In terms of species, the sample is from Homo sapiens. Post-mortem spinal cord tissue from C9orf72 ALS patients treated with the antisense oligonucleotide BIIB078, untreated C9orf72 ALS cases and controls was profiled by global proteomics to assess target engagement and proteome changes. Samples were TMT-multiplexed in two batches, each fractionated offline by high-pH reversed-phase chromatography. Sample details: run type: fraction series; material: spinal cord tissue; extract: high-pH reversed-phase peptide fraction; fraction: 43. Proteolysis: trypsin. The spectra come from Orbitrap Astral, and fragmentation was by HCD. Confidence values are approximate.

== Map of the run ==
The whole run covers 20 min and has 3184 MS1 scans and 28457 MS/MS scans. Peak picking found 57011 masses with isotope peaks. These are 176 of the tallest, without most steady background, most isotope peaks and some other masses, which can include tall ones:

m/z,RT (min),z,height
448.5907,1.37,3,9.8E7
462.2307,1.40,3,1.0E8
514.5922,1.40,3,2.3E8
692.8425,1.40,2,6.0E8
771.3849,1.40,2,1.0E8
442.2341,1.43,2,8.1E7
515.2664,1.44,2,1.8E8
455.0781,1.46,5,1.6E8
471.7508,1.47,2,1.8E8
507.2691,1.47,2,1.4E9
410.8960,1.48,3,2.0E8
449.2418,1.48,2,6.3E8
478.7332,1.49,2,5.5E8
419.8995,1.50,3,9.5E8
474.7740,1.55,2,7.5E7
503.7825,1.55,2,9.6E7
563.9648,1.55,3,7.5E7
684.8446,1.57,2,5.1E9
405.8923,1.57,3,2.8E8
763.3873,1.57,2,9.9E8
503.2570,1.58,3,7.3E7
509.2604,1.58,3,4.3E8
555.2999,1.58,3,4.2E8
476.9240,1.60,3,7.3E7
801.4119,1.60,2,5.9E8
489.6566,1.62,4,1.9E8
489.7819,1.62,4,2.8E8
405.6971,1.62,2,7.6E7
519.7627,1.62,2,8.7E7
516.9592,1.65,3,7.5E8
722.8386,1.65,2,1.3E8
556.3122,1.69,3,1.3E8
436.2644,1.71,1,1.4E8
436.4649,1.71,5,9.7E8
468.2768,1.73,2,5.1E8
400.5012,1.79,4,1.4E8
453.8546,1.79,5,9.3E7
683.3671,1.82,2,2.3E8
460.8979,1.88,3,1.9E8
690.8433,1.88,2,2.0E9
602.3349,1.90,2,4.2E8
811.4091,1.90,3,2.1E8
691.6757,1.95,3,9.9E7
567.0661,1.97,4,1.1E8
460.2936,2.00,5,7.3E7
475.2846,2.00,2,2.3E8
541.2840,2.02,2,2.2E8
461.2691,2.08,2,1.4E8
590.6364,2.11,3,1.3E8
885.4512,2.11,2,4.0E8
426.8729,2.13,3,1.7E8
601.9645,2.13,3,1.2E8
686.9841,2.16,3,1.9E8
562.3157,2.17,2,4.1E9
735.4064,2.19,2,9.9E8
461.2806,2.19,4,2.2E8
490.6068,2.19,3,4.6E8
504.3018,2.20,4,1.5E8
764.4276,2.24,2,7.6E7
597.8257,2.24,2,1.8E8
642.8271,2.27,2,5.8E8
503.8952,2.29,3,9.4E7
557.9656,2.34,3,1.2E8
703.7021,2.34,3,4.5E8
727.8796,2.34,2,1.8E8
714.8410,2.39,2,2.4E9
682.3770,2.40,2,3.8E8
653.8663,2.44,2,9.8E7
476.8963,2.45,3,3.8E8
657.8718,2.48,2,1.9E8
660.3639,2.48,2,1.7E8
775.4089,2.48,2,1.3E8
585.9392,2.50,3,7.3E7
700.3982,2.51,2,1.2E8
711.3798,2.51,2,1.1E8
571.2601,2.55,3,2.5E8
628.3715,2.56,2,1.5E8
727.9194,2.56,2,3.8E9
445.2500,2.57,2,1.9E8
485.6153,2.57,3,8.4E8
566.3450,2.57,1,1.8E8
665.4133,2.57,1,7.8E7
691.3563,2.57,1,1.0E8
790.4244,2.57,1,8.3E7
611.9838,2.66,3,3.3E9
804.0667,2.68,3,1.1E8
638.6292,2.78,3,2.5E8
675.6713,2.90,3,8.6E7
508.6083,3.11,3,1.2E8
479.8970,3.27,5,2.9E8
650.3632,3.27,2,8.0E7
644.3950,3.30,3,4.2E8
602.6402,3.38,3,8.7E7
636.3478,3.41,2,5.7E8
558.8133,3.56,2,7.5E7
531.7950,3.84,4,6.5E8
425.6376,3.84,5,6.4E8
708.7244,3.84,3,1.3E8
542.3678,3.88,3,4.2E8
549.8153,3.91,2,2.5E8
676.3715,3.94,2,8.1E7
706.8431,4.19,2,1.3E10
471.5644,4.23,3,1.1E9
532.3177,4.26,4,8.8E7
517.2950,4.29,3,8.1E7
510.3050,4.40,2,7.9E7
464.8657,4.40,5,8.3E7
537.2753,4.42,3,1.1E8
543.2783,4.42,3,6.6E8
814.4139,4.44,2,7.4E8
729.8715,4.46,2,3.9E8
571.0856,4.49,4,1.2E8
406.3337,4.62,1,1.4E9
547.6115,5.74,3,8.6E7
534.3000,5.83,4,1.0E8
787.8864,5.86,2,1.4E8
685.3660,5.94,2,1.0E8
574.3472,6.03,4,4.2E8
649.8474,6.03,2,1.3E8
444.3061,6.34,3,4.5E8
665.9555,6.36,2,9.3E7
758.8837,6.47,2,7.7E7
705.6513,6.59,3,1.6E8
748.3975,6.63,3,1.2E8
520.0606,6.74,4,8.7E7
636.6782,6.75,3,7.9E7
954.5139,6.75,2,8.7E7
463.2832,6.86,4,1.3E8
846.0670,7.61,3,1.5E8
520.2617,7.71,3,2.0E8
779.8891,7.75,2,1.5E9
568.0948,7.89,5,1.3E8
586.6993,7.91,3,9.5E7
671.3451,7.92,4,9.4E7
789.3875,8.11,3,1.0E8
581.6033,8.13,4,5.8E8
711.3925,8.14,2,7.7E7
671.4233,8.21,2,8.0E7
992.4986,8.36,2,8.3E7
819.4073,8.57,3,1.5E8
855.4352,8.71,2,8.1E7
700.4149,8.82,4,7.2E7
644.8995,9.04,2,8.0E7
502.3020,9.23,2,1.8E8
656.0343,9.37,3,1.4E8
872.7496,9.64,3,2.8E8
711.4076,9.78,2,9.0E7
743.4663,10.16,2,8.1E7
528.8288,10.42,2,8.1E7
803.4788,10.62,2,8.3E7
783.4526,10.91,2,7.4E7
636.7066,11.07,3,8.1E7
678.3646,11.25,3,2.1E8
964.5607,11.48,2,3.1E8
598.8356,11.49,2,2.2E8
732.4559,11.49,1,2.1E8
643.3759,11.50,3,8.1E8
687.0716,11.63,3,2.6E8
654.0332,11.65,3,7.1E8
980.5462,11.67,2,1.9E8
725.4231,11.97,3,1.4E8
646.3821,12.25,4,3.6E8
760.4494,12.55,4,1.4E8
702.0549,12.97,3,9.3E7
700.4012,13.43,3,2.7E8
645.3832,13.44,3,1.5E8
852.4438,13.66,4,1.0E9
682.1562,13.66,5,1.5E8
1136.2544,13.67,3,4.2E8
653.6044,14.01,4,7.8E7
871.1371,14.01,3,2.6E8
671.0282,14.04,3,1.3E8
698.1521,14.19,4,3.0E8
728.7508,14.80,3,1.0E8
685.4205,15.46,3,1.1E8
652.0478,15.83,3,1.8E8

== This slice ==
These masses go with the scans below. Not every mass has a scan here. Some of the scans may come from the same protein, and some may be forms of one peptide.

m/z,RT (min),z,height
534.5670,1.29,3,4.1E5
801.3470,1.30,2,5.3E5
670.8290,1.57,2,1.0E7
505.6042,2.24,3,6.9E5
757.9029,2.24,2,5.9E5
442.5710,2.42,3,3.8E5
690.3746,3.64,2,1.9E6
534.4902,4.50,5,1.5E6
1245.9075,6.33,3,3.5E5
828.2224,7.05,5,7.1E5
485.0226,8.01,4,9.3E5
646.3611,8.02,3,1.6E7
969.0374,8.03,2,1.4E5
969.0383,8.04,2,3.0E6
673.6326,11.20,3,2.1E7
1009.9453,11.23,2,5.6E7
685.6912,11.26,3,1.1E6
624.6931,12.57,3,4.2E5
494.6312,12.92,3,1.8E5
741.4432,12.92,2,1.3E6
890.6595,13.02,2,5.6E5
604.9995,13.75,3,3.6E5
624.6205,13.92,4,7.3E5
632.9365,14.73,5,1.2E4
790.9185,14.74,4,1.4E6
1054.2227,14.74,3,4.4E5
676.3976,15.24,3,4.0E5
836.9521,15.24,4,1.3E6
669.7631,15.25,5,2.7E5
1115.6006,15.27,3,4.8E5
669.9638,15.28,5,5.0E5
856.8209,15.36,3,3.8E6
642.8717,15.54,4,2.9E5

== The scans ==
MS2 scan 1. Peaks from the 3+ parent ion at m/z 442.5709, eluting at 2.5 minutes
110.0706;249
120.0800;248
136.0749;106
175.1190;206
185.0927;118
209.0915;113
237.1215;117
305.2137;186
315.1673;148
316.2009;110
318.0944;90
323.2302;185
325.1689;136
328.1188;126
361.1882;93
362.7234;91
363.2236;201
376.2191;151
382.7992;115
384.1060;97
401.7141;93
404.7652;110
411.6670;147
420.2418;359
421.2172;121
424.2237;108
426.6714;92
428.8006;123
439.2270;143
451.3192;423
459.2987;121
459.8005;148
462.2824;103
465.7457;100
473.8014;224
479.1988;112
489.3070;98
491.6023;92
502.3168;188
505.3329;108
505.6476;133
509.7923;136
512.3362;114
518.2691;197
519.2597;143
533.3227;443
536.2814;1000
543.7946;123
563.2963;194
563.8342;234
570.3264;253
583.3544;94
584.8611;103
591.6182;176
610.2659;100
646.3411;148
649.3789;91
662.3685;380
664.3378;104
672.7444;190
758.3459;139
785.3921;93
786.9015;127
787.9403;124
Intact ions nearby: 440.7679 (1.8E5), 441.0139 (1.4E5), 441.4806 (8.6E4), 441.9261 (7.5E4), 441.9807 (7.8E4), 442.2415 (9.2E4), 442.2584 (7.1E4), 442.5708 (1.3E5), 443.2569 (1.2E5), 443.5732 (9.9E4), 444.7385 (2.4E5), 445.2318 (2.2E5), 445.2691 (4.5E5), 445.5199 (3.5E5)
Peptide: (tmtpro)-DLEQPTYR
Conf.: 99%
Protein: Tight junction protein 1 (TJP1, Q07157)
Fragment assignments:
136.0749 → immonium Y
175.1190 → y1
305.2137 → whole tag
420.2418 → b1
421.2172 → y3-H2O
439.2270 → y3
505.3329 → a2
518.2691 → y4-H2O
519.2597 → y4-NH3
533.3227 → b2
536.2814 → y4
646.3411 → y5-H2O
662.3685 → b3
664.3378 → y5

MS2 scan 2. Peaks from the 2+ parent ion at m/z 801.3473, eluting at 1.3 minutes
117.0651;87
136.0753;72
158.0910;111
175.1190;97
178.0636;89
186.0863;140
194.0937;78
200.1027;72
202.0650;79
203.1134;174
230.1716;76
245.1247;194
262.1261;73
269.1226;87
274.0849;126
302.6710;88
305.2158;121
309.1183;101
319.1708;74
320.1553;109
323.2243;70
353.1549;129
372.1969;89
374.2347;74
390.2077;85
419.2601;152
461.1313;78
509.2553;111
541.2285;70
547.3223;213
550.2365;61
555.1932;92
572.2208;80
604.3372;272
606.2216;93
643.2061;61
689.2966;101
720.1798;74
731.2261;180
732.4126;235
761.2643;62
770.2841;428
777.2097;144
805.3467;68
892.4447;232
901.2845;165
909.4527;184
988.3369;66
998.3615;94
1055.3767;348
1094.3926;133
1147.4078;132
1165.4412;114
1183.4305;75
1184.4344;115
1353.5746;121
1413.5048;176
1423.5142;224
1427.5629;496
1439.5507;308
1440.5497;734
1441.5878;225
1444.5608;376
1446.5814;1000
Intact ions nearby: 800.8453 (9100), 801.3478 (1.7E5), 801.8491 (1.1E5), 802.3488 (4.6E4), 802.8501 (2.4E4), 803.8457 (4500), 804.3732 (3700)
Peptide: (tmtpro)-NQGQC(cam)C(cam)C(cam)AGSR
Conf.: 99%
Protein: Aldehyde dehydrogenase, mitochondrial (ALDH2, P05091)
Fragment assignments:
158.0910 → y1-NH3
175.1190 → y1
245.1247 → y2-NH3
305.2158 → whole tag
319.1708 → y3
372.1969 → y4-H2O
390.2077 → y4
419.2601 → b1
547.3223 → b2
550.2365 → y5
604.3372 → b3
998.3615 → y8
1055.3767 → y9
1165.4412 → y10-H2O
1183.4305 → y10
1427.5629 → b10

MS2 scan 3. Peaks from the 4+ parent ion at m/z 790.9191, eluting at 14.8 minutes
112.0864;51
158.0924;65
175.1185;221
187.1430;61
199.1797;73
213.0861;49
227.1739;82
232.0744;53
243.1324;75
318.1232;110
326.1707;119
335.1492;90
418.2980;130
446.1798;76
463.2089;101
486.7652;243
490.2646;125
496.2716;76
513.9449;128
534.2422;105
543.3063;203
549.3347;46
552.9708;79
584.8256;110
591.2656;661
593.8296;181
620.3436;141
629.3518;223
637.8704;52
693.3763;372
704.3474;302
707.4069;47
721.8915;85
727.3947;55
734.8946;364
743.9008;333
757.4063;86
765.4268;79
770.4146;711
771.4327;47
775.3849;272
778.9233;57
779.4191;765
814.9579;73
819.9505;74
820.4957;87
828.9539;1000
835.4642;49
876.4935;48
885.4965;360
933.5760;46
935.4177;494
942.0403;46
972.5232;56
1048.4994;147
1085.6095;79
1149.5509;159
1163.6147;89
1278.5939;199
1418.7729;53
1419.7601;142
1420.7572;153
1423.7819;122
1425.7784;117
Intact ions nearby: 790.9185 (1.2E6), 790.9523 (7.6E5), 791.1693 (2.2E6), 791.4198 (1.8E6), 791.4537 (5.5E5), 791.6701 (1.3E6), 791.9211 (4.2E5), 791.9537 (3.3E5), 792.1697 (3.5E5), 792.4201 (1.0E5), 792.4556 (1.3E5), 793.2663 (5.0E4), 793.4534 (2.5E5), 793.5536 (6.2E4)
Peptide: (tmtpro)-IVGC(cam)THITAQTAVLIETLC(cam)ALGAQC(cam)R
Conf.: 99%
Protein: S-adenosylhomocysteine hydrolase-like protein 1 (AHCYL1, O43865)
Fragment assignments:
112.0864 → immonium R-NH3
158.0924 → y1-NH3
175.1185 → y1
199.1797 → internal LI-CO
227.1739 → internal LI
232.0744 → internal C(cam)A
243.1324 → internal IE
318.1232 → y2-NH3
335.1492 → y2
418.2980 → b1
446.1798 → y3-NH3
463.2089 → y3
486.7652 → b6++
534.2422 → y4
543.3063 → b7++
584.8256 → b8-H2O++
591.2656 → y5
593.8296 → b8++
620.3436 → b9-H2O++
629.3518 → b9++
693.3763 → b10++
704.3474 → y6
734.8946 → b11-H2O++
743.9008 → b11++
770.4146 → b12-H2O++
775.3849 → y7
779.4191 → b12++
819.9505 → b13-H2O++
828.9539 → b13++
835.4642 → b5
876.4935 → b14-H2O++
885.4965 → b14++
935.4177 → y8
942.0403 → b15++
972.5232 → b6
1048.4994 → y9
1085.6095 → b7
1149.5509 → y10
1278.5939 → y11

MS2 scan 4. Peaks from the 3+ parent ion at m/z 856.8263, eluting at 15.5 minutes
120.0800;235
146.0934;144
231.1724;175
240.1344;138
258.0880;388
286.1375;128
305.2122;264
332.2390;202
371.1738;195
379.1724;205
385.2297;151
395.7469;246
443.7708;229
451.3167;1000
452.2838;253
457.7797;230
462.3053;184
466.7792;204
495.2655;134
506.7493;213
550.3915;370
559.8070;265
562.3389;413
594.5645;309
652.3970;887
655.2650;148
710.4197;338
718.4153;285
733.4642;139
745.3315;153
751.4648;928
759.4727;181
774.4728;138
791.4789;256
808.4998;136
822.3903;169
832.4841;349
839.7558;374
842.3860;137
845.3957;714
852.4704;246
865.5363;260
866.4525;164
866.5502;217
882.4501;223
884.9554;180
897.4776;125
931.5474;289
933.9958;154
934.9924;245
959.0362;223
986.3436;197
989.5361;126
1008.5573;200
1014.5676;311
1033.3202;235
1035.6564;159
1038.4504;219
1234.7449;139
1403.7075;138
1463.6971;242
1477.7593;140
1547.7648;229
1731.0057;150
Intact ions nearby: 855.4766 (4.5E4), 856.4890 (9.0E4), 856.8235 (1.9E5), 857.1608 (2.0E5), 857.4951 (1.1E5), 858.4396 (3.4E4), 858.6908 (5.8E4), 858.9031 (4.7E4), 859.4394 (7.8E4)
Peptide: (tmtpro)-FLSVPC(cam)ILGQNGISDLVK(tmtpro)
Conf.: 99%
Protein: L-lactate dehydrogenase A chain (LDHA, P00338)
Fragment assignments:
120.0800 → immonium F
305.2122 → whole tag
332.2390 → y3++
371.1738 → internal PC(cam)I
451.3167 → y1
452.2838 → b1
550.3915 → y2
652.3970 → b3
733.4642 → b4-H2O
751.4648 → b4
852.4704 → y13-NH3++
865.5363 → y5
959.0362 → y15++
1008.5573 → b6
1035.6564 → y7

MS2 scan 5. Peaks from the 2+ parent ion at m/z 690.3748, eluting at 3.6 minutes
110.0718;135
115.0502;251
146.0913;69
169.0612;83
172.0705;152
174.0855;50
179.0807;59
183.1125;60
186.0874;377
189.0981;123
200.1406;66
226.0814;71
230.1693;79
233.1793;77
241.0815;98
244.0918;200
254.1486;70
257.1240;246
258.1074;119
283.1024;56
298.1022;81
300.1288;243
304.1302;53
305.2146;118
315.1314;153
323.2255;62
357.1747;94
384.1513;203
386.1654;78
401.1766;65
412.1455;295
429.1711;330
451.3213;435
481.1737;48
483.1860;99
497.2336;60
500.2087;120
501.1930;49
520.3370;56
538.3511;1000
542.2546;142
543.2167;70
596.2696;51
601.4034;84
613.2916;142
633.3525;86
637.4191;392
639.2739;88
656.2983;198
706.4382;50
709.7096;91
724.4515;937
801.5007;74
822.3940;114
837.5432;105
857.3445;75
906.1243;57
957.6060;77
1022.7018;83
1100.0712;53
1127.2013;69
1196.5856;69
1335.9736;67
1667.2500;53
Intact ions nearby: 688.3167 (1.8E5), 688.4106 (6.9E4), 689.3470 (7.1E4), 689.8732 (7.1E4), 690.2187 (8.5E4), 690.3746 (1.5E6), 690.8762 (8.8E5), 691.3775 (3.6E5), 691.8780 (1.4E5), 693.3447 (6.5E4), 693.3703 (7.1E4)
Peptide: QGQDNLSSVK(tmtpro)
Conf.: 98%
Protein: Endoplasmic reticulum resident protein 29 (ERP29, P30040)
Fragment assignments:
169.0612 → b2-NH3
186.0874 → b2
305.2146 → whole tag
401.1766 → a4
412.1455 → b4-NH3
429.1711 → b4
451.3213 → y1
543.2167 → b5
637.4191 → y3
639.2739 → b6-NH3
656.2983 → b6
706.4382 → y4-H2O
724.4515 → y4
837.5432 → y5

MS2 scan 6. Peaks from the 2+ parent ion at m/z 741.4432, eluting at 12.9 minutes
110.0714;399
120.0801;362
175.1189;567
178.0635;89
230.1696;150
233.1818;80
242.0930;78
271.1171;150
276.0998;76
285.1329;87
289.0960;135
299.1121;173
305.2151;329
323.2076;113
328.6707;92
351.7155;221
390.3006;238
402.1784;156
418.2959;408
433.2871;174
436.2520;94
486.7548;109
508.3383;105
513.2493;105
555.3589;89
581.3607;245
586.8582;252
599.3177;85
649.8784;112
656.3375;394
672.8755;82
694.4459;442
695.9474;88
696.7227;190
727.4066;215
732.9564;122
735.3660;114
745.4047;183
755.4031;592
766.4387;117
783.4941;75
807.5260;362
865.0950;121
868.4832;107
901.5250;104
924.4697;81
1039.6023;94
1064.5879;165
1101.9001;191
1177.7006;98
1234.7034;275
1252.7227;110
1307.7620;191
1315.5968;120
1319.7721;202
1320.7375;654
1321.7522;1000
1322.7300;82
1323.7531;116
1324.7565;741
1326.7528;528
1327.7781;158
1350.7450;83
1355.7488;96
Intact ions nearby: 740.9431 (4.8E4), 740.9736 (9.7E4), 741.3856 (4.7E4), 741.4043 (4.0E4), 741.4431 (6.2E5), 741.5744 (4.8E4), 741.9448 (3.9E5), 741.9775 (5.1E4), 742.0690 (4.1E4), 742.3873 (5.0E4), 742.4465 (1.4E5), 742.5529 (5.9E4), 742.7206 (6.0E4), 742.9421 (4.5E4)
Peptide: (tmtpro)-IYLIC(cam)QIVR
Conf.: 95%
Protein: Dedicator of cytokinesis protein 2 (DOCK2, Q92608)
Fragment assignments:
175.1189 → y1
305.2151 → whole tag
390.3006 → a1
402.1784 → internal IC(cam)Q
418.2959 → b1
581.3607 → b2
694.4459 → b3
807.5260 → b4
901.5250 → y7
1064.5879 → y8
1307.7620 → b8

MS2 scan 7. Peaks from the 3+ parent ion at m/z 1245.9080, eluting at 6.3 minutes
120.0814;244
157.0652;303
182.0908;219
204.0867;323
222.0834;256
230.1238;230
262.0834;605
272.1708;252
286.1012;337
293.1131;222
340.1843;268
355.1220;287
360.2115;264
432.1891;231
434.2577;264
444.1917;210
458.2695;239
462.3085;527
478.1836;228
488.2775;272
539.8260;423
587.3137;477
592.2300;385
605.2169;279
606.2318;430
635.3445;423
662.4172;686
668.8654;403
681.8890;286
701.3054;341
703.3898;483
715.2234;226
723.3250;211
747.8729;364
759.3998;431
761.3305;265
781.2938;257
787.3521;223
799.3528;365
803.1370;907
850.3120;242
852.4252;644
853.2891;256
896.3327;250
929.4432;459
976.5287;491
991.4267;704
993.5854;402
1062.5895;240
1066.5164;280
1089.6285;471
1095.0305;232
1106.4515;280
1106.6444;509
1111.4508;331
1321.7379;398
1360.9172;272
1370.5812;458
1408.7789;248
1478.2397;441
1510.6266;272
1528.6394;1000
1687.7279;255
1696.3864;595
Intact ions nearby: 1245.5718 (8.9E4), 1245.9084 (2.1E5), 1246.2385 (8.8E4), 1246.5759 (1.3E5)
Peptide: (tmtpro)-RSLSRSISQ(deam)SSTDSYSSAASYTDSSDDEVSPR selected as M+2
Conf.: 45%
Also possible: (tmtpro)-RSLSRSISQSSTDSYSSAASYTDSSDDEVSPR selected as M+3, probability 15%; none of these, probability 40%
Deamidation and a 13C precursor both add about 1 Da.
Protein: S-adenosylhomocysteine hydrolase-like protein 1 (AHCYL1, O43865), if the peptide is right
Fragment assignments, assuming the first:
272.1708 → y2
444.1917 → y8-NH3++
458.2695 → y4
587.3137 → y5
799.3528 → y7-H2O
991.4267 → y9
1095.0305 → b18-NH3++
1106.4515 → y10
1111.4508 → y21-H2O++
1370.5812 → y12
1510.6266 → y14-H2O
1528.6394 → y14

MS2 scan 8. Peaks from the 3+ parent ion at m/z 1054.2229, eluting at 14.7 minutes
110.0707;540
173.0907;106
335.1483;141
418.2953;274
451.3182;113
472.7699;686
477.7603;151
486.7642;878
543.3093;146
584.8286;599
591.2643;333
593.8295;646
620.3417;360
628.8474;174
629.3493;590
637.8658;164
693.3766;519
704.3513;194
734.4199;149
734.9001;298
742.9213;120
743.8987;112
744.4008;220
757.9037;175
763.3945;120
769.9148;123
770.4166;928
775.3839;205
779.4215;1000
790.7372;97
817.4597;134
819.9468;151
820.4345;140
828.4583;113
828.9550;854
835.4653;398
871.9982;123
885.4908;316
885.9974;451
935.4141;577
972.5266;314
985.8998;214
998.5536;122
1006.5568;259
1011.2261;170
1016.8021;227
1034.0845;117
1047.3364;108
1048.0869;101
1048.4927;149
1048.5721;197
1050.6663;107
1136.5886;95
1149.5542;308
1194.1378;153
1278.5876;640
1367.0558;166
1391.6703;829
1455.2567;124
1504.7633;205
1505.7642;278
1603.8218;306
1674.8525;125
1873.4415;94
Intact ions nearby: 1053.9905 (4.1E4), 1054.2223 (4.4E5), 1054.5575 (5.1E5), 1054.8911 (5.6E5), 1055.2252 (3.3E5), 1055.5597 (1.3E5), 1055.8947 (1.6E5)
Same neutral mass as scan 3, in a different charge state and at about the same time. Shared peaks include scan 3's y2, y5, y6, y7, y8, y9, y10 and y11.
Peptide: (tmtpro)-IVGC(cam)THITAQTAVLIETLC(cam)ALGAQC(cam)R
Conf.: 99%
Protein: S-adenosylhomocysteine hydrolase-like protein 1 (AHCYL1, O43865)
Fragment assignments:
110.0707 → immonium H
173.0907 → internal TA
335.1483 → y2
418.2953 → b1
477.7603 → b6-H2O++
486.7642 → b6++
543.3093 → b7++
584.8286 → b8-H2O++
591.2643 → y5
593.8295 → b8++
620.3417 → b9-H2O++
629.3493 → b9++
693.3766 → b10++
704.3513 → y6
734.4199 → b4
734.9001 → b11-H2O++
743.8987 → b11++
770.4166 → b12-H2O++
775.3839 → y7
779.4215 → b12++
817.4597 → b5-H2O
819.9468 → b13-H2O++
820.4345 → b13-NH3++
828.9550 → b13++
835.4653 → b5
885.4908 → b14++
885.9974 → b14++ M+1
935.4141 → y8
972.5266 → b6
1006.5568 → b16++
1048.0869 → b17-H2O++
1048.4927 → y9
1048.5721 → b17-NH3++
1149.5542 → y10
1278.5876 → y11
1391.6703 → y12
1504.7633 → y13
1505.7642 → y13 M+1
1603.8218 → y14
1674.8525 → y15

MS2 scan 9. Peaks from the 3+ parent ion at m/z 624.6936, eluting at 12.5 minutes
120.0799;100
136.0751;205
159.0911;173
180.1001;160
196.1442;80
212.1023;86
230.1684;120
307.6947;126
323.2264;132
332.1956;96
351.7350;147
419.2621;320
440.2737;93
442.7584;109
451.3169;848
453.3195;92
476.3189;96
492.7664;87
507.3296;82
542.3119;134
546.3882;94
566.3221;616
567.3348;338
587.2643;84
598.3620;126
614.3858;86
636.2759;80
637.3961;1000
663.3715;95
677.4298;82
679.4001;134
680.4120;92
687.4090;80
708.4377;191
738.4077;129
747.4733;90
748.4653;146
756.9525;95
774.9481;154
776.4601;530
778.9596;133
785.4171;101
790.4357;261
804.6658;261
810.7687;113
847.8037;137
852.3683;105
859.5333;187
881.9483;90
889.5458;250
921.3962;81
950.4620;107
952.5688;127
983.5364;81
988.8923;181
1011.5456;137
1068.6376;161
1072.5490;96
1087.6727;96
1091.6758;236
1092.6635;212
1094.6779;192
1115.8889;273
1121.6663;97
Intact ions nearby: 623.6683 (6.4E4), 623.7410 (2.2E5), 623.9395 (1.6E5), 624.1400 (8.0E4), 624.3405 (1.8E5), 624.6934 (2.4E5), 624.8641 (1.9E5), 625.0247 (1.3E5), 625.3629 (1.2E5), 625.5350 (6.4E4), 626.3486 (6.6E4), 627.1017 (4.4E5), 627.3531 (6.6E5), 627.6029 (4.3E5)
Peptide: (tmtpro)-NFPLLM(ox)QAWK(tmtpro)
Conf.: 99%
Protein: Aldehyde dehydrogenase, mitochondrial (ALDH2, P05091)
Fragment assignments:
120.0799 → immonium F
159.0911 → immonium W
419.2621 → b1
451.3169 → y1
566.3221 → b2
637.3961 → y2
663.3715 → b3
708.4377 → y3
748.4653 → a4
776.4601 → b4
889.5458 → b5
983.5364 → y5

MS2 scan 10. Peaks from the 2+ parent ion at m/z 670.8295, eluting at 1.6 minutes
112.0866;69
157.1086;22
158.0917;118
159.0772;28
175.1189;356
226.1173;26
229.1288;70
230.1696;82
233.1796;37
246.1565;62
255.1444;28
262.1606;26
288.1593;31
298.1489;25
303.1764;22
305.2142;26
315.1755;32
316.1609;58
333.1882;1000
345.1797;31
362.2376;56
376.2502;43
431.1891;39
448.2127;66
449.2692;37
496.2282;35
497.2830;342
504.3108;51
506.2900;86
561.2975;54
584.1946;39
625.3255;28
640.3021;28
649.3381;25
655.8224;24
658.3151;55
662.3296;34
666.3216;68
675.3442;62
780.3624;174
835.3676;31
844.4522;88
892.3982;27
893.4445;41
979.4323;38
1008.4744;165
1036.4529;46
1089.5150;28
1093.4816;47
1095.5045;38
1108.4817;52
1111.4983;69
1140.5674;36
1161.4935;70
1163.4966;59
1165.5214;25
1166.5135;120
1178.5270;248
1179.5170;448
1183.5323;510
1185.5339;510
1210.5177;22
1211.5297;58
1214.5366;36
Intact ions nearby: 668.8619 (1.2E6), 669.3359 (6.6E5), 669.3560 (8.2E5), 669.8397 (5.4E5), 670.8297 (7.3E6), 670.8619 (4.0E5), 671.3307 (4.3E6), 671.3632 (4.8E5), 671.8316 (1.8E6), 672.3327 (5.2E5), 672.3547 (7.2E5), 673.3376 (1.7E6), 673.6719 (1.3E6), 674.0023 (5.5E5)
Peptide: (tmtpro)-GSGC(cam)NLDSAR
Conf.: 99%
Protein: L-lactate dehydrogenase A chain (LDHA, P00338) (or a close relative)
Fragment assignments:
112.0866 → immonium R-NH3
157.1086 → y1-H2O
158.0917 → y1-NH3
159.0772 → internal SA
175.1189 → y1
229.1288 → y2-NH3
246.1565 → y2
305.2142 → whole tag
315.1755 → y3-H2O
316.1609 → y3-NH3
333.1882 → y3
362.2376 → b1
431.1891 → y4-NH3
448.2127 → y4
449.2692 → b2
506.2900 → b3
561.2975 → y5
658.3151 → y6-NH3
666.3216 → b4
675.3442 → y6
780.3624 → b5
835.3676 → y7
892.3982 → y8
893.4445 → b6
979.4323 → y9
1008.4744 → b7
1095.5045 → b8

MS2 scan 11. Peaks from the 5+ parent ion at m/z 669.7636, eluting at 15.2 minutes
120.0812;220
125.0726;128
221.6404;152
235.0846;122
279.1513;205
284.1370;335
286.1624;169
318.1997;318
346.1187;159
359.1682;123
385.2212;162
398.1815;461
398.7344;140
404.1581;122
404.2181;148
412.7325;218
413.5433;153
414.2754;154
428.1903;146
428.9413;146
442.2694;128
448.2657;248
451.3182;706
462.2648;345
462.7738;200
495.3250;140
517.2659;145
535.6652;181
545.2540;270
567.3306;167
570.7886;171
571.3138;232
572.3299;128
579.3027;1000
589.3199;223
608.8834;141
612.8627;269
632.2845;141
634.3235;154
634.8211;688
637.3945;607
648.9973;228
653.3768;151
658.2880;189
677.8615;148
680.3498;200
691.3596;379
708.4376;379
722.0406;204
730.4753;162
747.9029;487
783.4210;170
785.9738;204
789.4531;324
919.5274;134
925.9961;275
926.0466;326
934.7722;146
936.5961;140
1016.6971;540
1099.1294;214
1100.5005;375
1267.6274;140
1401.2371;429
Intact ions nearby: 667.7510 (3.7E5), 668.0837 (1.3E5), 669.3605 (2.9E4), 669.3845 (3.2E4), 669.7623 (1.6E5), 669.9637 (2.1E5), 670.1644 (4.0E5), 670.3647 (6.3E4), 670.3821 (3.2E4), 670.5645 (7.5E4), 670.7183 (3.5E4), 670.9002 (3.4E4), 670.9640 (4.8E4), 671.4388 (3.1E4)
Against scan 9, the neutral mass is about 1472.72 Da heavier. The peaks in common include that scan's y1, y2 and y3.
Peptide: (tmtpro)-HEPVGVC(cam)GQIIPWNFPLLM(ox)QAWK(tmtpro)
Conf.: 99%
Protein: Aldehyde dehydrogenase, mitochondrial (ALDH2, P05091)
Fragment assignments:
120.0812 → immonium F
221.6404 → b1++
286.1624 → b2++
346.1187 → internal C(cam)GQ
359.1682 → internal NFP
398.1815 → internal PWN
412.7325 → b5++
414.2754 → a1
442.2694 → b1
451.3182 → y1
462.2648 → b6++
570.7886 → b8++
571.3138 → b2
634.8211 → b9++
637.3945 → y2
691.3596 → b10++
708.4376 → y3
747.9029 → b11++
919.5274 → y5-CH4SO
925.9961 → y12++

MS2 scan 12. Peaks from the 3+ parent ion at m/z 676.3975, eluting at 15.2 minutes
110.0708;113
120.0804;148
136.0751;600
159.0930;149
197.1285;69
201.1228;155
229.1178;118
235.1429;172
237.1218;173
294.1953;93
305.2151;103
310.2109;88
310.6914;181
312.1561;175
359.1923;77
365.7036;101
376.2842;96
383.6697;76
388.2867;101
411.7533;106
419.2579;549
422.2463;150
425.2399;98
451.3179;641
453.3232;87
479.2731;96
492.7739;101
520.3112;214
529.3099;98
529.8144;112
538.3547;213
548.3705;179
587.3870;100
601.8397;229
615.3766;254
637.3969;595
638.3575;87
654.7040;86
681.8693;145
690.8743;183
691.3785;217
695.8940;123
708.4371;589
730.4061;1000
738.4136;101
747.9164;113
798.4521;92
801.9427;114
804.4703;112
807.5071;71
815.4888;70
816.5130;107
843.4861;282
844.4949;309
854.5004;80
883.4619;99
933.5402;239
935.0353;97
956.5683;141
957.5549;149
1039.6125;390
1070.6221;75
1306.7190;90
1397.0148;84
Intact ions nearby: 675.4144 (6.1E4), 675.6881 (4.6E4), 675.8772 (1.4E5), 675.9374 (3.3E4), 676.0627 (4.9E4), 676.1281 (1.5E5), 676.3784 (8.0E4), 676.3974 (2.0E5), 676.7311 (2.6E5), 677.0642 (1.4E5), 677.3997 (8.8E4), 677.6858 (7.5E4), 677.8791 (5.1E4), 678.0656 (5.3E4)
Peptide: (tmtpro)-NPVDILTYVAWK(tmtpro)
Conf.: 99%
Protein: L-lactate dehydrogenase A chain (LDHA, P00338) (or a close relative)
Fragment assignments:
136.0751 → immonium Y
159.0930 → immonium W
197.1285 → internal PV
201.1228 → internal DI-CO
229.1178 → internal DI
305.2151 → whole tag
310.6914 → y2-NH3++
312.1561 → internal PVD
419.2579 → b1
425.2399 → internal PVDI
451.3179 → y1
587.3870 → a3
615.3766 → b3
637.3969 → y2
708.4371 → y3
730.4061 → b4
747.9164 → y10-NH3++
807.5071 → y4
815.4888 → a5
843.4861 → b5
956.5683 → b6
1039.6125 → b7-H2O

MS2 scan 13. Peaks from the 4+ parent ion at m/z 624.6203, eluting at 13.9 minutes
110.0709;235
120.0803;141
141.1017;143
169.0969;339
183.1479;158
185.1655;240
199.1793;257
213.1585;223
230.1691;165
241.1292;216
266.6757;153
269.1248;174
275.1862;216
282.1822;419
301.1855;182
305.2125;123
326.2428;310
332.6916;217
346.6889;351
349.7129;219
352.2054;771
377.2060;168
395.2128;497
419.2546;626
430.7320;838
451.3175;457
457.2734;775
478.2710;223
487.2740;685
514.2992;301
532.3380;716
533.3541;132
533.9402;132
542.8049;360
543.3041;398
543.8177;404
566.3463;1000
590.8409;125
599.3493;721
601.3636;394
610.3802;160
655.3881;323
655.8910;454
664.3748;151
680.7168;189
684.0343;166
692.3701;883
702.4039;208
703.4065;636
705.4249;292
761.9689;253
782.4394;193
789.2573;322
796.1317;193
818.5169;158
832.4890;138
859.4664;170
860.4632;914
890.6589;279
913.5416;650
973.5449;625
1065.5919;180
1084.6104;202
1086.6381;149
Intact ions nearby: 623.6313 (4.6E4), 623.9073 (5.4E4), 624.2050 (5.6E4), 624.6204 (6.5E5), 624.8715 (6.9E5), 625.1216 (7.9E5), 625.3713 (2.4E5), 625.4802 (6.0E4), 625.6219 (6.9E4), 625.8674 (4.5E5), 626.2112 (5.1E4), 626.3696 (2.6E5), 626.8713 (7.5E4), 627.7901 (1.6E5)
Peptide: (tmtpro)-NLC(cam)PALIVILGNPIHDK(tmtpro)
Conf.: 99%
Protein: Brefeldin A-inhibited guanine nucleotide-exchange protein 3 (ARFGEF3, Q5TH69)
Fragment assignments:
110.0709 → immonium H
141.1017 → internal PA-CO
169.0969 → internal PA
185.1655 → internal IV-CO
213.1585 → internal IV
269.1248 → internal GNP
282.1822 → internal PAL
305.2125 → whole tag
326.2428 → internal LIV
352.2054 → y3++
419.2546 → b1
451.3175 → y1
457.2734 → y5++
514.2992 → y6++
532.3380 → b2
542.8049 → y7++
543.3041 → y7++ M+1
566.3463 → y2
590.8409 → y8-NH3++
599.3493 → y8++
655.3881 → y15+++
655.8910 → y9++
664.3748 → a3
692.3701 → b3
703.4065 → y3
705.4249 → y10++
761.9689 → y11++
818.5169 → y12++
832.4890 → parent+++
860.4632 → b5
913.5416 → y5
973.5449 → b6
1084.6104 → y7
1086.6381 → b7

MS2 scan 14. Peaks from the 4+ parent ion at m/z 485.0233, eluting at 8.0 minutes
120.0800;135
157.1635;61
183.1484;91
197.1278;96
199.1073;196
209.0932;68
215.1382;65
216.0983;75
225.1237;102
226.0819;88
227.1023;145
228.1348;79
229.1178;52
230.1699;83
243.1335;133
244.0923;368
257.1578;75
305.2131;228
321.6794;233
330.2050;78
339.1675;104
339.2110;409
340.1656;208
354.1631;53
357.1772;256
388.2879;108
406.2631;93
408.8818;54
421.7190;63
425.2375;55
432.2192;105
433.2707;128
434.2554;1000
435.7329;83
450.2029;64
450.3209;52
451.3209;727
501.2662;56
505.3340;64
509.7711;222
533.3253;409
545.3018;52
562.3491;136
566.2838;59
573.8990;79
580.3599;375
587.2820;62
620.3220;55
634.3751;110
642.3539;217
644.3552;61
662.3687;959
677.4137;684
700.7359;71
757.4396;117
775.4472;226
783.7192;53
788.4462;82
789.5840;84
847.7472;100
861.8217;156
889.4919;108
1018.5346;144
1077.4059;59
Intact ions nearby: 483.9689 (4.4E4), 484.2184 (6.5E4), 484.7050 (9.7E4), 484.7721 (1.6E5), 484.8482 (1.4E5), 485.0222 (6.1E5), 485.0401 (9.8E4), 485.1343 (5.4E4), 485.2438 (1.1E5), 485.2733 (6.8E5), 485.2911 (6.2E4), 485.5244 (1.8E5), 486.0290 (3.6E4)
Peptide: (tmtpro)-EVELNELEPEK(tmtpro)
Conf.: 99%
Protein: Amino acid transporter heavy chain SLC3A2 (SLC3A2, P08195)
Fragment assignments:
199.1073 → internal EP-CO
209.0932 → internal EP-H2O
215.1382 → internal EL-CO
216.0983 → internal NE-CO
225.1237 → internal EL-H2O
226.0819 → internal NE-H2O
227.1023 → internal EP
228.1348 → internal LN
229.1178 → internal VE
243.1335 → internal EL
244.0923 → internal NE
305.2131 → whole tag
330.2050 → y3-H2O++
339.1675 → internal ELN-H2O
339.2110 → y3++
357.1772 → internal ELN
406.2631 → a1
434.2554 → b1
451.3209 → y1
505.3340 → a2
533.3253 → b2
562.3491 → y2-H2O
580.3599 → y2
634.3751 → a3
644.3552 → b3-H2O
662.3687 → b3
677.4137 → y3
757.4396 → b4-H2O
775.4472 → b4
788.4462 → y4-H2O
889.4919 → b5
1018.5346 → b6

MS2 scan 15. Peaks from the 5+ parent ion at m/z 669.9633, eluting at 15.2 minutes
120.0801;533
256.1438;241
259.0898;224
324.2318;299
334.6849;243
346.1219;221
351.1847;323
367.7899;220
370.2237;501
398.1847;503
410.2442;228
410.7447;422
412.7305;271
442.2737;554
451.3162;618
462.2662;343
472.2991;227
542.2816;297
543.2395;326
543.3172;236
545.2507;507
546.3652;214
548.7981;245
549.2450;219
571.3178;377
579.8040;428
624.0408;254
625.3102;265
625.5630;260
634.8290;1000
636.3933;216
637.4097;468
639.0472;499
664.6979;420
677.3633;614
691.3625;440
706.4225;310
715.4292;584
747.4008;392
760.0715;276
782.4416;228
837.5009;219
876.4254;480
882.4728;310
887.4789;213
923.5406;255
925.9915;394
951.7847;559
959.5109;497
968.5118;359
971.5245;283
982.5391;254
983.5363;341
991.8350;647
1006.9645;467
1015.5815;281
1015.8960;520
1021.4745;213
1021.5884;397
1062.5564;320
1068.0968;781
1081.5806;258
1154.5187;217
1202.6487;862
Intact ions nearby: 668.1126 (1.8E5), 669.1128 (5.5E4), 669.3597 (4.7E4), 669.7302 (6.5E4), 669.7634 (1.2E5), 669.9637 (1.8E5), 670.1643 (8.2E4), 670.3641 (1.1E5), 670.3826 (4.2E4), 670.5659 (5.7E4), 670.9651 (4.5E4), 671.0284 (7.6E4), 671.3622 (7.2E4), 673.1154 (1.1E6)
Peptide: (tmtpro)-HEPVGVC(cam)GQIIPWNFPLLM(ox)QAWK(tmtpro) selected as M+1
Conf.: 98%
Protein: Aldehyde dehydrogenase, mitochondrial (ALDH2, P05091)
Fragment assignments:
120.0801 → immonium F
334.6849 → b3++
398.1847 → internal PWN
410.2442 → y4-NH3++
410.7447 → y4-NH3++ M+1
412.7305 → b5++
442.2737 → b1
451.3162 → y1
462.2662 → b6++
542.2816 → b7++
543.3172 → a2
545.2507 → internal PWNF
571.3178 → b2
634.8290 → b9++
637.4097 → y2
691.3625 → b10++
923.5406 → b6
925.9915 → y12++
982.5391 → y13++
983.5363 → y5

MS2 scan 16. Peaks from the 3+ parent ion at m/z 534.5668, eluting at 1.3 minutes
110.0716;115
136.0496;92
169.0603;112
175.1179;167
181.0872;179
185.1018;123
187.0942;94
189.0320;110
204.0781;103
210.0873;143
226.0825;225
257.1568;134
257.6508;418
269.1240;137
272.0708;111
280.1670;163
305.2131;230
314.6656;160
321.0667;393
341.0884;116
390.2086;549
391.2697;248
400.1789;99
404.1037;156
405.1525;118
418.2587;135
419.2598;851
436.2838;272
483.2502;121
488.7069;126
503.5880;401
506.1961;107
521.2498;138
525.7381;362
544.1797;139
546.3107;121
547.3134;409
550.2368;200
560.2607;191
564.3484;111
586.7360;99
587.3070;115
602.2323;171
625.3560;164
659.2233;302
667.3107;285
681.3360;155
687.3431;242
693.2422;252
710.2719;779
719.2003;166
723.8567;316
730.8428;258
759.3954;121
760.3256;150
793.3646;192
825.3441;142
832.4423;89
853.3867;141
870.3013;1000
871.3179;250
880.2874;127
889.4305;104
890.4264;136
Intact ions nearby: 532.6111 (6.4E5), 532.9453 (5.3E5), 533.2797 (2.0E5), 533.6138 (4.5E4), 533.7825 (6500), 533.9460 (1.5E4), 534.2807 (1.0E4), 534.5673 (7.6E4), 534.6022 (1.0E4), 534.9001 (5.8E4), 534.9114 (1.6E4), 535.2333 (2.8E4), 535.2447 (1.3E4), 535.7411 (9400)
Same neutral mass as scan 2, in a different charge state and at about the same time. Recurring here: scan 2's b1, b2, y1, y4 and y5.
Peptide: (tmtpro)-NQGQC(cam)C(cam)C(cam)AGSR
Conf.: 99%
Protein: Aldehyde dehydrogenase, mitochondrial (ALDH2, P05091)
Fragment assignments:
175.1179 → y1
187.0942 → y4-NH3++
305.2131 → whole tag
390.2086 → y4
391.2697 → a1
419.2598 → b1
547.3134 → b2
550.2368 → y5
587.3070 → b3-NH3
693.2422 → y6-NH3
710.2719 → y6
870.3013 → y7

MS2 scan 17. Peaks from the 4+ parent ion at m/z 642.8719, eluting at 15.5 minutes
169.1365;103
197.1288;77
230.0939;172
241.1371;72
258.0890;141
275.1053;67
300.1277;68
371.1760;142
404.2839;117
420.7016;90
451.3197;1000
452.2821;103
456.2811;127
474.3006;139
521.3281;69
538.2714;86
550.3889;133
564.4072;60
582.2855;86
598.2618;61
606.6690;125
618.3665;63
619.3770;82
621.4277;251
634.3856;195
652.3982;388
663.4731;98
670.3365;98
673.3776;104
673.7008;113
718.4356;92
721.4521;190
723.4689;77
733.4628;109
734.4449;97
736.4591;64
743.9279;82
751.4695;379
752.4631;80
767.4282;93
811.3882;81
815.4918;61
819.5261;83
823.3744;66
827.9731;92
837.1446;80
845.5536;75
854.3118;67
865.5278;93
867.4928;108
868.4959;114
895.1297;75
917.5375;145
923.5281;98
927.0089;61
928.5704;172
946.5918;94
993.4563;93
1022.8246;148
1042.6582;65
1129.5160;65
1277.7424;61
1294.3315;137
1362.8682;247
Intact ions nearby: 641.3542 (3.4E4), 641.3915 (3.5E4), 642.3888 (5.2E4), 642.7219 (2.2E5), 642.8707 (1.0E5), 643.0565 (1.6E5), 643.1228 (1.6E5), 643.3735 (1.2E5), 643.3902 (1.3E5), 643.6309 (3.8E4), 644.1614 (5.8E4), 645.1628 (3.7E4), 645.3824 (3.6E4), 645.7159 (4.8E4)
The same neutral mass as scan 4, at another charge and at about the same time. The peaks in common include scan 4's b1, b3, b4, y1, y2 and y5.
Peptide: (tmtpro)-FLSVPC(cam)ILGQNGISDLVK(tmtpro)
Conf.: 90%
Protein: L-lactate dehydrogenase A chain (LDHA, P00338)
Fragment assignments:
300.1277 → internal GQN
371.1760 → internal PC(cam)I
451.3197 → y1
452.2821 → b1
550.3889 → y2
634.3856 → b3-H2O
652.3982 → b3
663.4731 → y3
723.4689 → a4
733.4628 → b4-H2O
751.4695 → b4
865.5278 → y5
1277.7424 → y9

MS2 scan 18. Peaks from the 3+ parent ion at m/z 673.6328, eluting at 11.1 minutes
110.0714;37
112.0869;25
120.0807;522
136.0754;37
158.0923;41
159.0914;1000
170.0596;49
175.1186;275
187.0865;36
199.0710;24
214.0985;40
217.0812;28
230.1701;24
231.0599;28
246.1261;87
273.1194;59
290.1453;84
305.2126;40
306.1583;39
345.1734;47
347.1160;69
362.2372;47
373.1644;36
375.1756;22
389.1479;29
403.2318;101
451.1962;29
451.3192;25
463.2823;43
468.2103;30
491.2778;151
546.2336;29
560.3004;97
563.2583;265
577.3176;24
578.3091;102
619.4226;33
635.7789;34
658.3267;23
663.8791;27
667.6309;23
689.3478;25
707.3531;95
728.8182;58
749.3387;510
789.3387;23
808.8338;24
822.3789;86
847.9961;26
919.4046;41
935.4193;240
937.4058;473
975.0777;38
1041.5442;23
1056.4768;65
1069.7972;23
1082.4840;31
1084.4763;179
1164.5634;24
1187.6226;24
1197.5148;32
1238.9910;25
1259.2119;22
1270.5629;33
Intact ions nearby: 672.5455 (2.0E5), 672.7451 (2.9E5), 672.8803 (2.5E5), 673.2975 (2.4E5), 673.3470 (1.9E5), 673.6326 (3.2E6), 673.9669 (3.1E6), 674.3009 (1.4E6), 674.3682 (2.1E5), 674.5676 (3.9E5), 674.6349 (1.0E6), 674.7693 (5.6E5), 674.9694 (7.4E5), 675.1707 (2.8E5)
Peptide: (tmtpro)-GESEDDFWWC(cam)IDR
Conf.: 99%
Protein: S-adenosylhomocysteine hydrolase-like protein 1 (AHCYL1, O43865) (or a close relative)
Fragment assignments:
112.0869 → immonium R-NH3
120.0807 → immonium F
158.0923 → y1-NH3
159.0914 → immonium W
175.1186 → y1
199.0710 → internal ES-H2O
217.0812 → internal ES
231.0599 → internal DD
273.1194 → y2-NH3
290.1453 → y2
305.2126 → whole tag
345.1734 → internal WW-CO
347.1160 → internal WC(cam)
362.2372 → b1
373.1644 → internal WW
375.1756 → y5++
389.1479 → internal C(cam)ID
403.2318 → y3
463.2823 → a2
468.2103 → y6++
491.2778 → b2
546.2336 → y4-NH3
560.3004 → b3-H2O
563.2583 → y4
578.3091 → b3
667.6309 → parent-H2O+++
689.3478 → b4-H2O
707.3531 → b4
749.3387 → y5
822.3789 → b5
919.4046 → b6-H2O
935.4193 → y6
937.4058 → b6
1056.4768 → a7
1082.4840 → y7
1084.4763 → b7
1197.5148 → y8
1270.5629 → b8

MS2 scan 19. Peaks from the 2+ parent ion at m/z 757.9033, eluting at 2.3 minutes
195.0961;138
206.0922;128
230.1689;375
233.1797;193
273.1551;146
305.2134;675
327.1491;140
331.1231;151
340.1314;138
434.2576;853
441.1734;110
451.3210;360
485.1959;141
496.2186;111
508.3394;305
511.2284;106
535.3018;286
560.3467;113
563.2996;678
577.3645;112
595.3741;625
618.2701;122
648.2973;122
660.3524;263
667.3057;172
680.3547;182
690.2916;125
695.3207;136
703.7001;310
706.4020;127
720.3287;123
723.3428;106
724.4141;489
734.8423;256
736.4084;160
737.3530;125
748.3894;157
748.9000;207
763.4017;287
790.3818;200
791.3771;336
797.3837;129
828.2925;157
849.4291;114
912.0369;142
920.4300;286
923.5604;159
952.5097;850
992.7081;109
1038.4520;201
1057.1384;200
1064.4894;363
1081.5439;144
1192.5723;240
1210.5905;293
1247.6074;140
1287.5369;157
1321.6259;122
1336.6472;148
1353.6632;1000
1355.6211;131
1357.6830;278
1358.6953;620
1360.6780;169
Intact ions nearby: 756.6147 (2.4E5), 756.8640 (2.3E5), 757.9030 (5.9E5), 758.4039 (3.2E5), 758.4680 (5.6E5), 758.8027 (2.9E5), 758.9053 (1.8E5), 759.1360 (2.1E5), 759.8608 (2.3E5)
Peptide: (tmtpro)-EEPMESGK(tmtpro)
Conf.: 99%
Protein: Anoctamin-10 (ANO10, Q9NW15)
Fragment assignments:
305.2134 → whole tag
434.2576 → b1
451.3210 → y1
508.3394 → y2
535.3018 → a2
563.2996 → b2
577.3645 → y3-H2O
595.3741 → y3
660.3524 → b3
706.4020 → y4-H2O
724.4141 → y4
748.9000 → parent-H2O++
920.4300 → b5
952.5097 → y6
1064.4894 → b7
1081.5439 → y7

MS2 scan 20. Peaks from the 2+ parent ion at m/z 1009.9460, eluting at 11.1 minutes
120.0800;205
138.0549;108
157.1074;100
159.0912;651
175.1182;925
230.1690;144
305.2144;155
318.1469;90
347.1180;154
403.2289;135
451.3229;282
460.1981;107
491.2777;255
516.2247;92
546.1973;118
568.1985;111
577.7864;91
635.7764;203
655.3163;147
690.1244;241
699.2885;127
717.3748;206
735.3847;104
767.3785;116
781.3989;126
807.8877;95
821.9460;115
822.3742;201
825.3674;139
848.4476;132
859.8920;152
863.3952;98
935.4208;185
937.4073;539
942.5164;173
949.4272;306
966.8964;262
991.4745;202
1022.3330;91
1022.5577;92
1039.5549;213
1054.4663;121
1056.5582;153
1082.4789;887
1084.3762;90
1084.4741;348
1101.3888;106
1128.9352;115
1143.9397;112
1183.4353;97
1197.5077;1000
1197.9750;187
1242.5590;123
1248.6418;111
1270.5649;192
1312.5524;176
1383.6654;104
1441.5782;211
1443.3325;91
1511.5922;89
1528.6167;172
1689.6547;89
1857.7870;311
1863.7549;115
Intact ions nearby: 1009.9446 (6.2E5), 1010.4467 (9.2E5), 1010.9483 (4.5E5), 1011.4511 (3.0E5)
Same neutral mass as scan 18, at another charge and at about the same time. Recurring here: scan 18's b6, b7, b8, y1, y3, y6, y7 and y8.
Peptide: (tmtpro)-GESEDDFWWC(cam)IDR
Conf.: 99%
Protein: S-adenosylhomocysteine hydrolase-like protein 1 (AHCYL1, O43865) (or a close relative)
Fragment assignments:
120.0800 → immonium F
157.1074 → y1-H2O
159.0912 → immonium W
175.1182 → y1
305.2144 → whole tag
347.1180 → internal WC(cam)
403.2289 → y3
460.1981 → internal WC(cam)I
491.2777 → b2
822.3742 → b5
935.4208 → y6
937.4073 → b6
1082.4789 → y7
1084.4741 → b7
1197.5077 → y8
1242.5590 → a8
1270.5649 → b8
1312.5524 → y9
1441.5782 → y10
1511.5922 → y11-NH3
1528.6167 → y11

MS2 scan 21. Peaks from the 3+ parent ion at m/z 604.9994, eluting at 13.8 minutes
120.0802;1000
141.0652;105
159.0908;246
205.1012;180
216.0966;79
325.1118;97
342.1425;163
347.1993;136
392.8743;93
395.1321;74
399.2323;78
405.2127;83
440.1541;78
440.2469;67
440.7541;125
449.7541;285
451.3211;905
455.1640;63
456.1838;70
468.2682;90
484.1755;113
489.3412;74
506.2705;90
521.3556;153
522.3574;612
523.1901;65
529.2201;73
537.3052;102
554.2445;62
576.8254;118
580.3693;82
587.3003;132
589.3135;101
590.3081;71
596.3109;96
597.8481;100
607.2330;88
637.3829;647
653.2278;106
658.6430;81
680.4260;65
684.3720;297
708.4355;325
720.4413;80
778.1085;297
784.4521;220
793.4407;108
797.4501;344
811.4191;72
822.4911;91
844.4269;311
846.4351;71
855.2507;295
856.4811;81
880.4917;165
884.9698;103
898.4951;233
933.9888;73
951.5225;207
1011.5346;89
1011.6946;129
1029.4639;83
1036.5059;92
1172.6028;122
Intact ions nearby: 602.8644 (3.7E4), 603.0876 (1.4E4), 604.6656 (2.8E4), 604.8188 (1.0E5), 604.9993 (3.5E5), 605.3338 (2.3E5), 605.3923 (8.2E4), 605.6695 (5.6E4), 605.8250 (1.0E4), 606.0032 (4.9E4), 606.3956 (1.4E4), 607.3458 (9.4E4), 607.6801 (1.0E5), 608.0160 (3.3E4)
Peptide: (tmtpro)-TMFLTMFGEK(tmtpro)
Conf.: 99%
Protein: Myosin regulatory light polypeptide 9 (MYL9, P24844) (or a close relative)
Fragment assignments:
120.0802 → immonium F
451.3211 → y1
537.3052 → b2
580.3693 → y2
637.3829 → y3
684.3720 → b3
784.4521 → y4
797.4501 → b4
880.4917 → b5-H2O
898.4951 → b5
1011.5346 → b6-H2O

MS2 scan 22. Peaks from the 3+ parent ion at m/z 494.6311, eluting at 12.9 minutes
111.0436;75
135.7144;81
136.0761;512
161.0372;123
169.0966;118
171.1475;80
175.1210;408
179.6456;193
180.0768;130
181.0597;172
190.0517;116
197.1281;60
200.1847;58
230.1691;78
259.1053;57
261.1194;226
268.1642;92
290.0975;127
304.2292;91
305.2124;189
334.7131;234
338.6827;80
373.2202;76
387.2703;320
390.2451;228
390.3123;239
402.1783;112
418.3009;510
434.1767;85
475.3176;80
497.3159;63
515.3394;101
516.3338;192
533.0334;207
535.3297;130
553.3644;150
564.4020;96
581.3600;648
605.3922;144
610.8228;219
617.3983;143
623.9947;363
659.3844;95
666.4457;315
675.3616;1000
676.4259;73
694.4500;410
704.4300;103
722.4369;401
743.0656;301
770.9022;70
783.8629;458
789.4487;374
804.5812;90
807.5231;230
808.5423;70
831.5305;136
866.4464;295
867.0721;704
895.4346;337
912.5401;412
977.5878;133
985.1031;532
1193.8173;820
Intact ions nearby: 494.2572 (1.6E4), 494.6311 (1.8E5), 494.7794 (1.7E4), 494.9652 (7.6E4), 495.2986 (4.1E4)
The same neutral mass as scan 6, in a different charge state and at about the same time. Recurring here: that scan's b1, b2, b3, b4 and y1.
Peptide: (tmtpro)-IYLIC(cam)QIVR
Conf.: 99%
Protein: Dedicator of cytokinesis protein 2 (DOCK2, Q92608)
Fragment assignments:
136.0761 → immonium Y
175.1210 → y1
387.2703 → y3
418.3009 → b1
515.3394 → y4
553.3644 → a2
581.3600 → b2
666.4457 → a3
675.3616 → y5
676.4259 → b3-H2O
694.4500 → b3
807.5231 → b4

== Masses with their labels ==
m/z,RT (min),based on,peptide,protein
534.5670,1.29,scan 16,(tmtpro)-NQGQC(cam)C(cam)C(cam)AGSR,ALDH2
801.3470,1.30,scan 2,(tmtpro)-NQGQC(cam)C(cam)C(cam)AGSR,ALDH2
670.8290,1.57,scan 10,(tmtpro)-GSGC(cam)NLDSAR,LDHA (or a close relative)
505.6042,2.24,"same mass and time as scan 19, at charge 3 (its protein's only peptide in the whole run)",(tmtpro)-EEPMESGK(tmtpro),ANO10 (rests on one peptide)
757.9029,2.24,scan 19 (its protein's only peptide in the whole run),(tmtpro)-EEPMESGK(tmtpro),ANO10 (rests on one peptide)
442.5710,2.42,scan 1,(tmtpro)-DLEQPTYR,TJP1
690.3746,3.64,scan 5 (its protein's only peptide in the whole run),QGQDNLSSVK(tmtpro),ERP29 (rests on one peptide)
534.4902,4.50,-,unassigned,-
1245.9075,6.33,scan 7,(tmtpro)-RSLSRSISQ(deam)SSTDSYSSAASYTDSSDDEVSPR selected as M+2 (only a guess),"AHCYL1, if the peptide is right"
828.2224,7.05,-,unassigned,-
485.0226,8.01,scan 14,(tmtpro)-EVELNELEPEK(tmtpro),SLC3A2
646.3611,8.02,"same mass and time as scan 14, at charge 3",(tmtpro)-EVELNELEPEK(tmtpro),SLC3A2
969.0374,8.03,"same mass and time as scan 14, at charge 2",(tmtpro)-EVELNELEPEK(tmtpro),SLC3A2
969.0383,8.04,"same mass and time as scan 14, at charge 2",(tmtpro)-EVELNELEPEK(tmtpro),SLC3A2
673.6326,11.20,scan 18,(tmtpro)-GESEDDFWWC(cam)IDR,AHCYL1 (or a close relative)
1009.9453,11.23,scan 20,(tmtpro)-GESEDDFWWC(cam)IDR,AHCYL1 (or a close relative)
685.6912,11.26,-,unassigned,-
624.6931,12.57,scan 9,(tmtpro)-NFPLLM(ox)QAWK(tmtpro),ALDH2
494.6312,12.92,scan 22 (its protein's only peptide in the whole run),(tmtpro)-IYLIC(cam)QIVR,DOCK2 (rests on one peptide)
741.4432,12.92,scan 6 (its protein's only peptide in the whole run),(tmtpro)-IYLIC(cam)QIVR,DOCK2 (rests on one peptide)
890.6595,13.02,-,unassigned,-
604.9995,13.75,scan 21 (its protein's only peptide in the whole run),(tmtpro)-TMFLTMFGEK(tmtpro),MYL9 (or a close relative) (rests on one peptide)
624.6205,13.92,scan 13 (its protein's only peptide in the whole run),(tmtpro)-NLC(cam)PALIVILGNPIHDK(tmtpro),ARFGEF3 (rests on one peptide)
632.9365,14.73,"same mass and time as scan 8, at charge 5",(tmtpro)-IVGC(cam)THITAQTAVLIETLC(cam)ALGAQC(cam)R,AHCYL1
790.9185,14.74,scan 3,(tmtpro)-IVGC(cam)THITAQTAVLIETLC(cam)ALGAQC(cam)R,AHCYL1
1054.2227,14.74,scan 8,(tmtpro)-IVGC(cam)THITAQTAVLIETLC(cam)ALGAQC(cam)R,AHCYL1
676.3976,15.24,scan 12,(tmtpro)-NPVDILTYVAWK(tmtpro),LDHA (or a close relative)
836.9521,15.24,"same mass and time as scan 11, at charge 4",(tmtpro)-HEPVGVC(cam)GQIIPWNFPLLM(ox)QAWK(tmtpro),ALDH2
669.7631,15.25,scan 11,(tmtpro)-HEPVGVC(cam)GQIIPWNFPLLM(ox)QAWK(tmtpro),ALDH2
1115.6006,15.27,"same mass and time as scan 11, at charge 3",(tmtpro)-HEPVGVC(cam)GQIIPWNFPLLM(ox)QAWK(tmtpro),ALDH2
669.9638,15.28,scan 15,(tmtpro)-HEPVGVC(cam)GQIIPWNFPLLM(ox)QAWK(tmtpro) selected as M+1,ALDH2
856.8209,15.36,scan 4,(tmtpro)-FLSVPC(cam)ILGQNGISDLVK(tmtpro),LDHA
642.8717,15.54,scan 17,(tmtpro)-FLSVPC(cam)ILGQNGISDLVK(tmtpro),LDHA

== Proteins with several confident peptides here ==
- Scans 2, 9, 11, 15 and 16: 3 peptides of Aldehyde dehydrogenase, mitochondrial (ALDH2, P05091). These scans cover residues 173-195 and 314-324 of its 517 residues.
- Scans 3, 8, 18 and 20: 2 peptides of S-adenosylhomocysteine hydrolase-like protein 1 (AHCYL1, O43865). These scans cover residues 148-173 and 202-214 of its 530 residues. 1 of the peptides could also come from a close relative. Scan 7 may belong here too.
- Scans 4, 10, 12 and 17: 3 peptides of L-lactate dehydrogenase A chain (LDHA, P00338). These scans cover residues 138-149, 160-169 and 288-305 of its 332 residues. 2 of the peptides could also come from a close relative.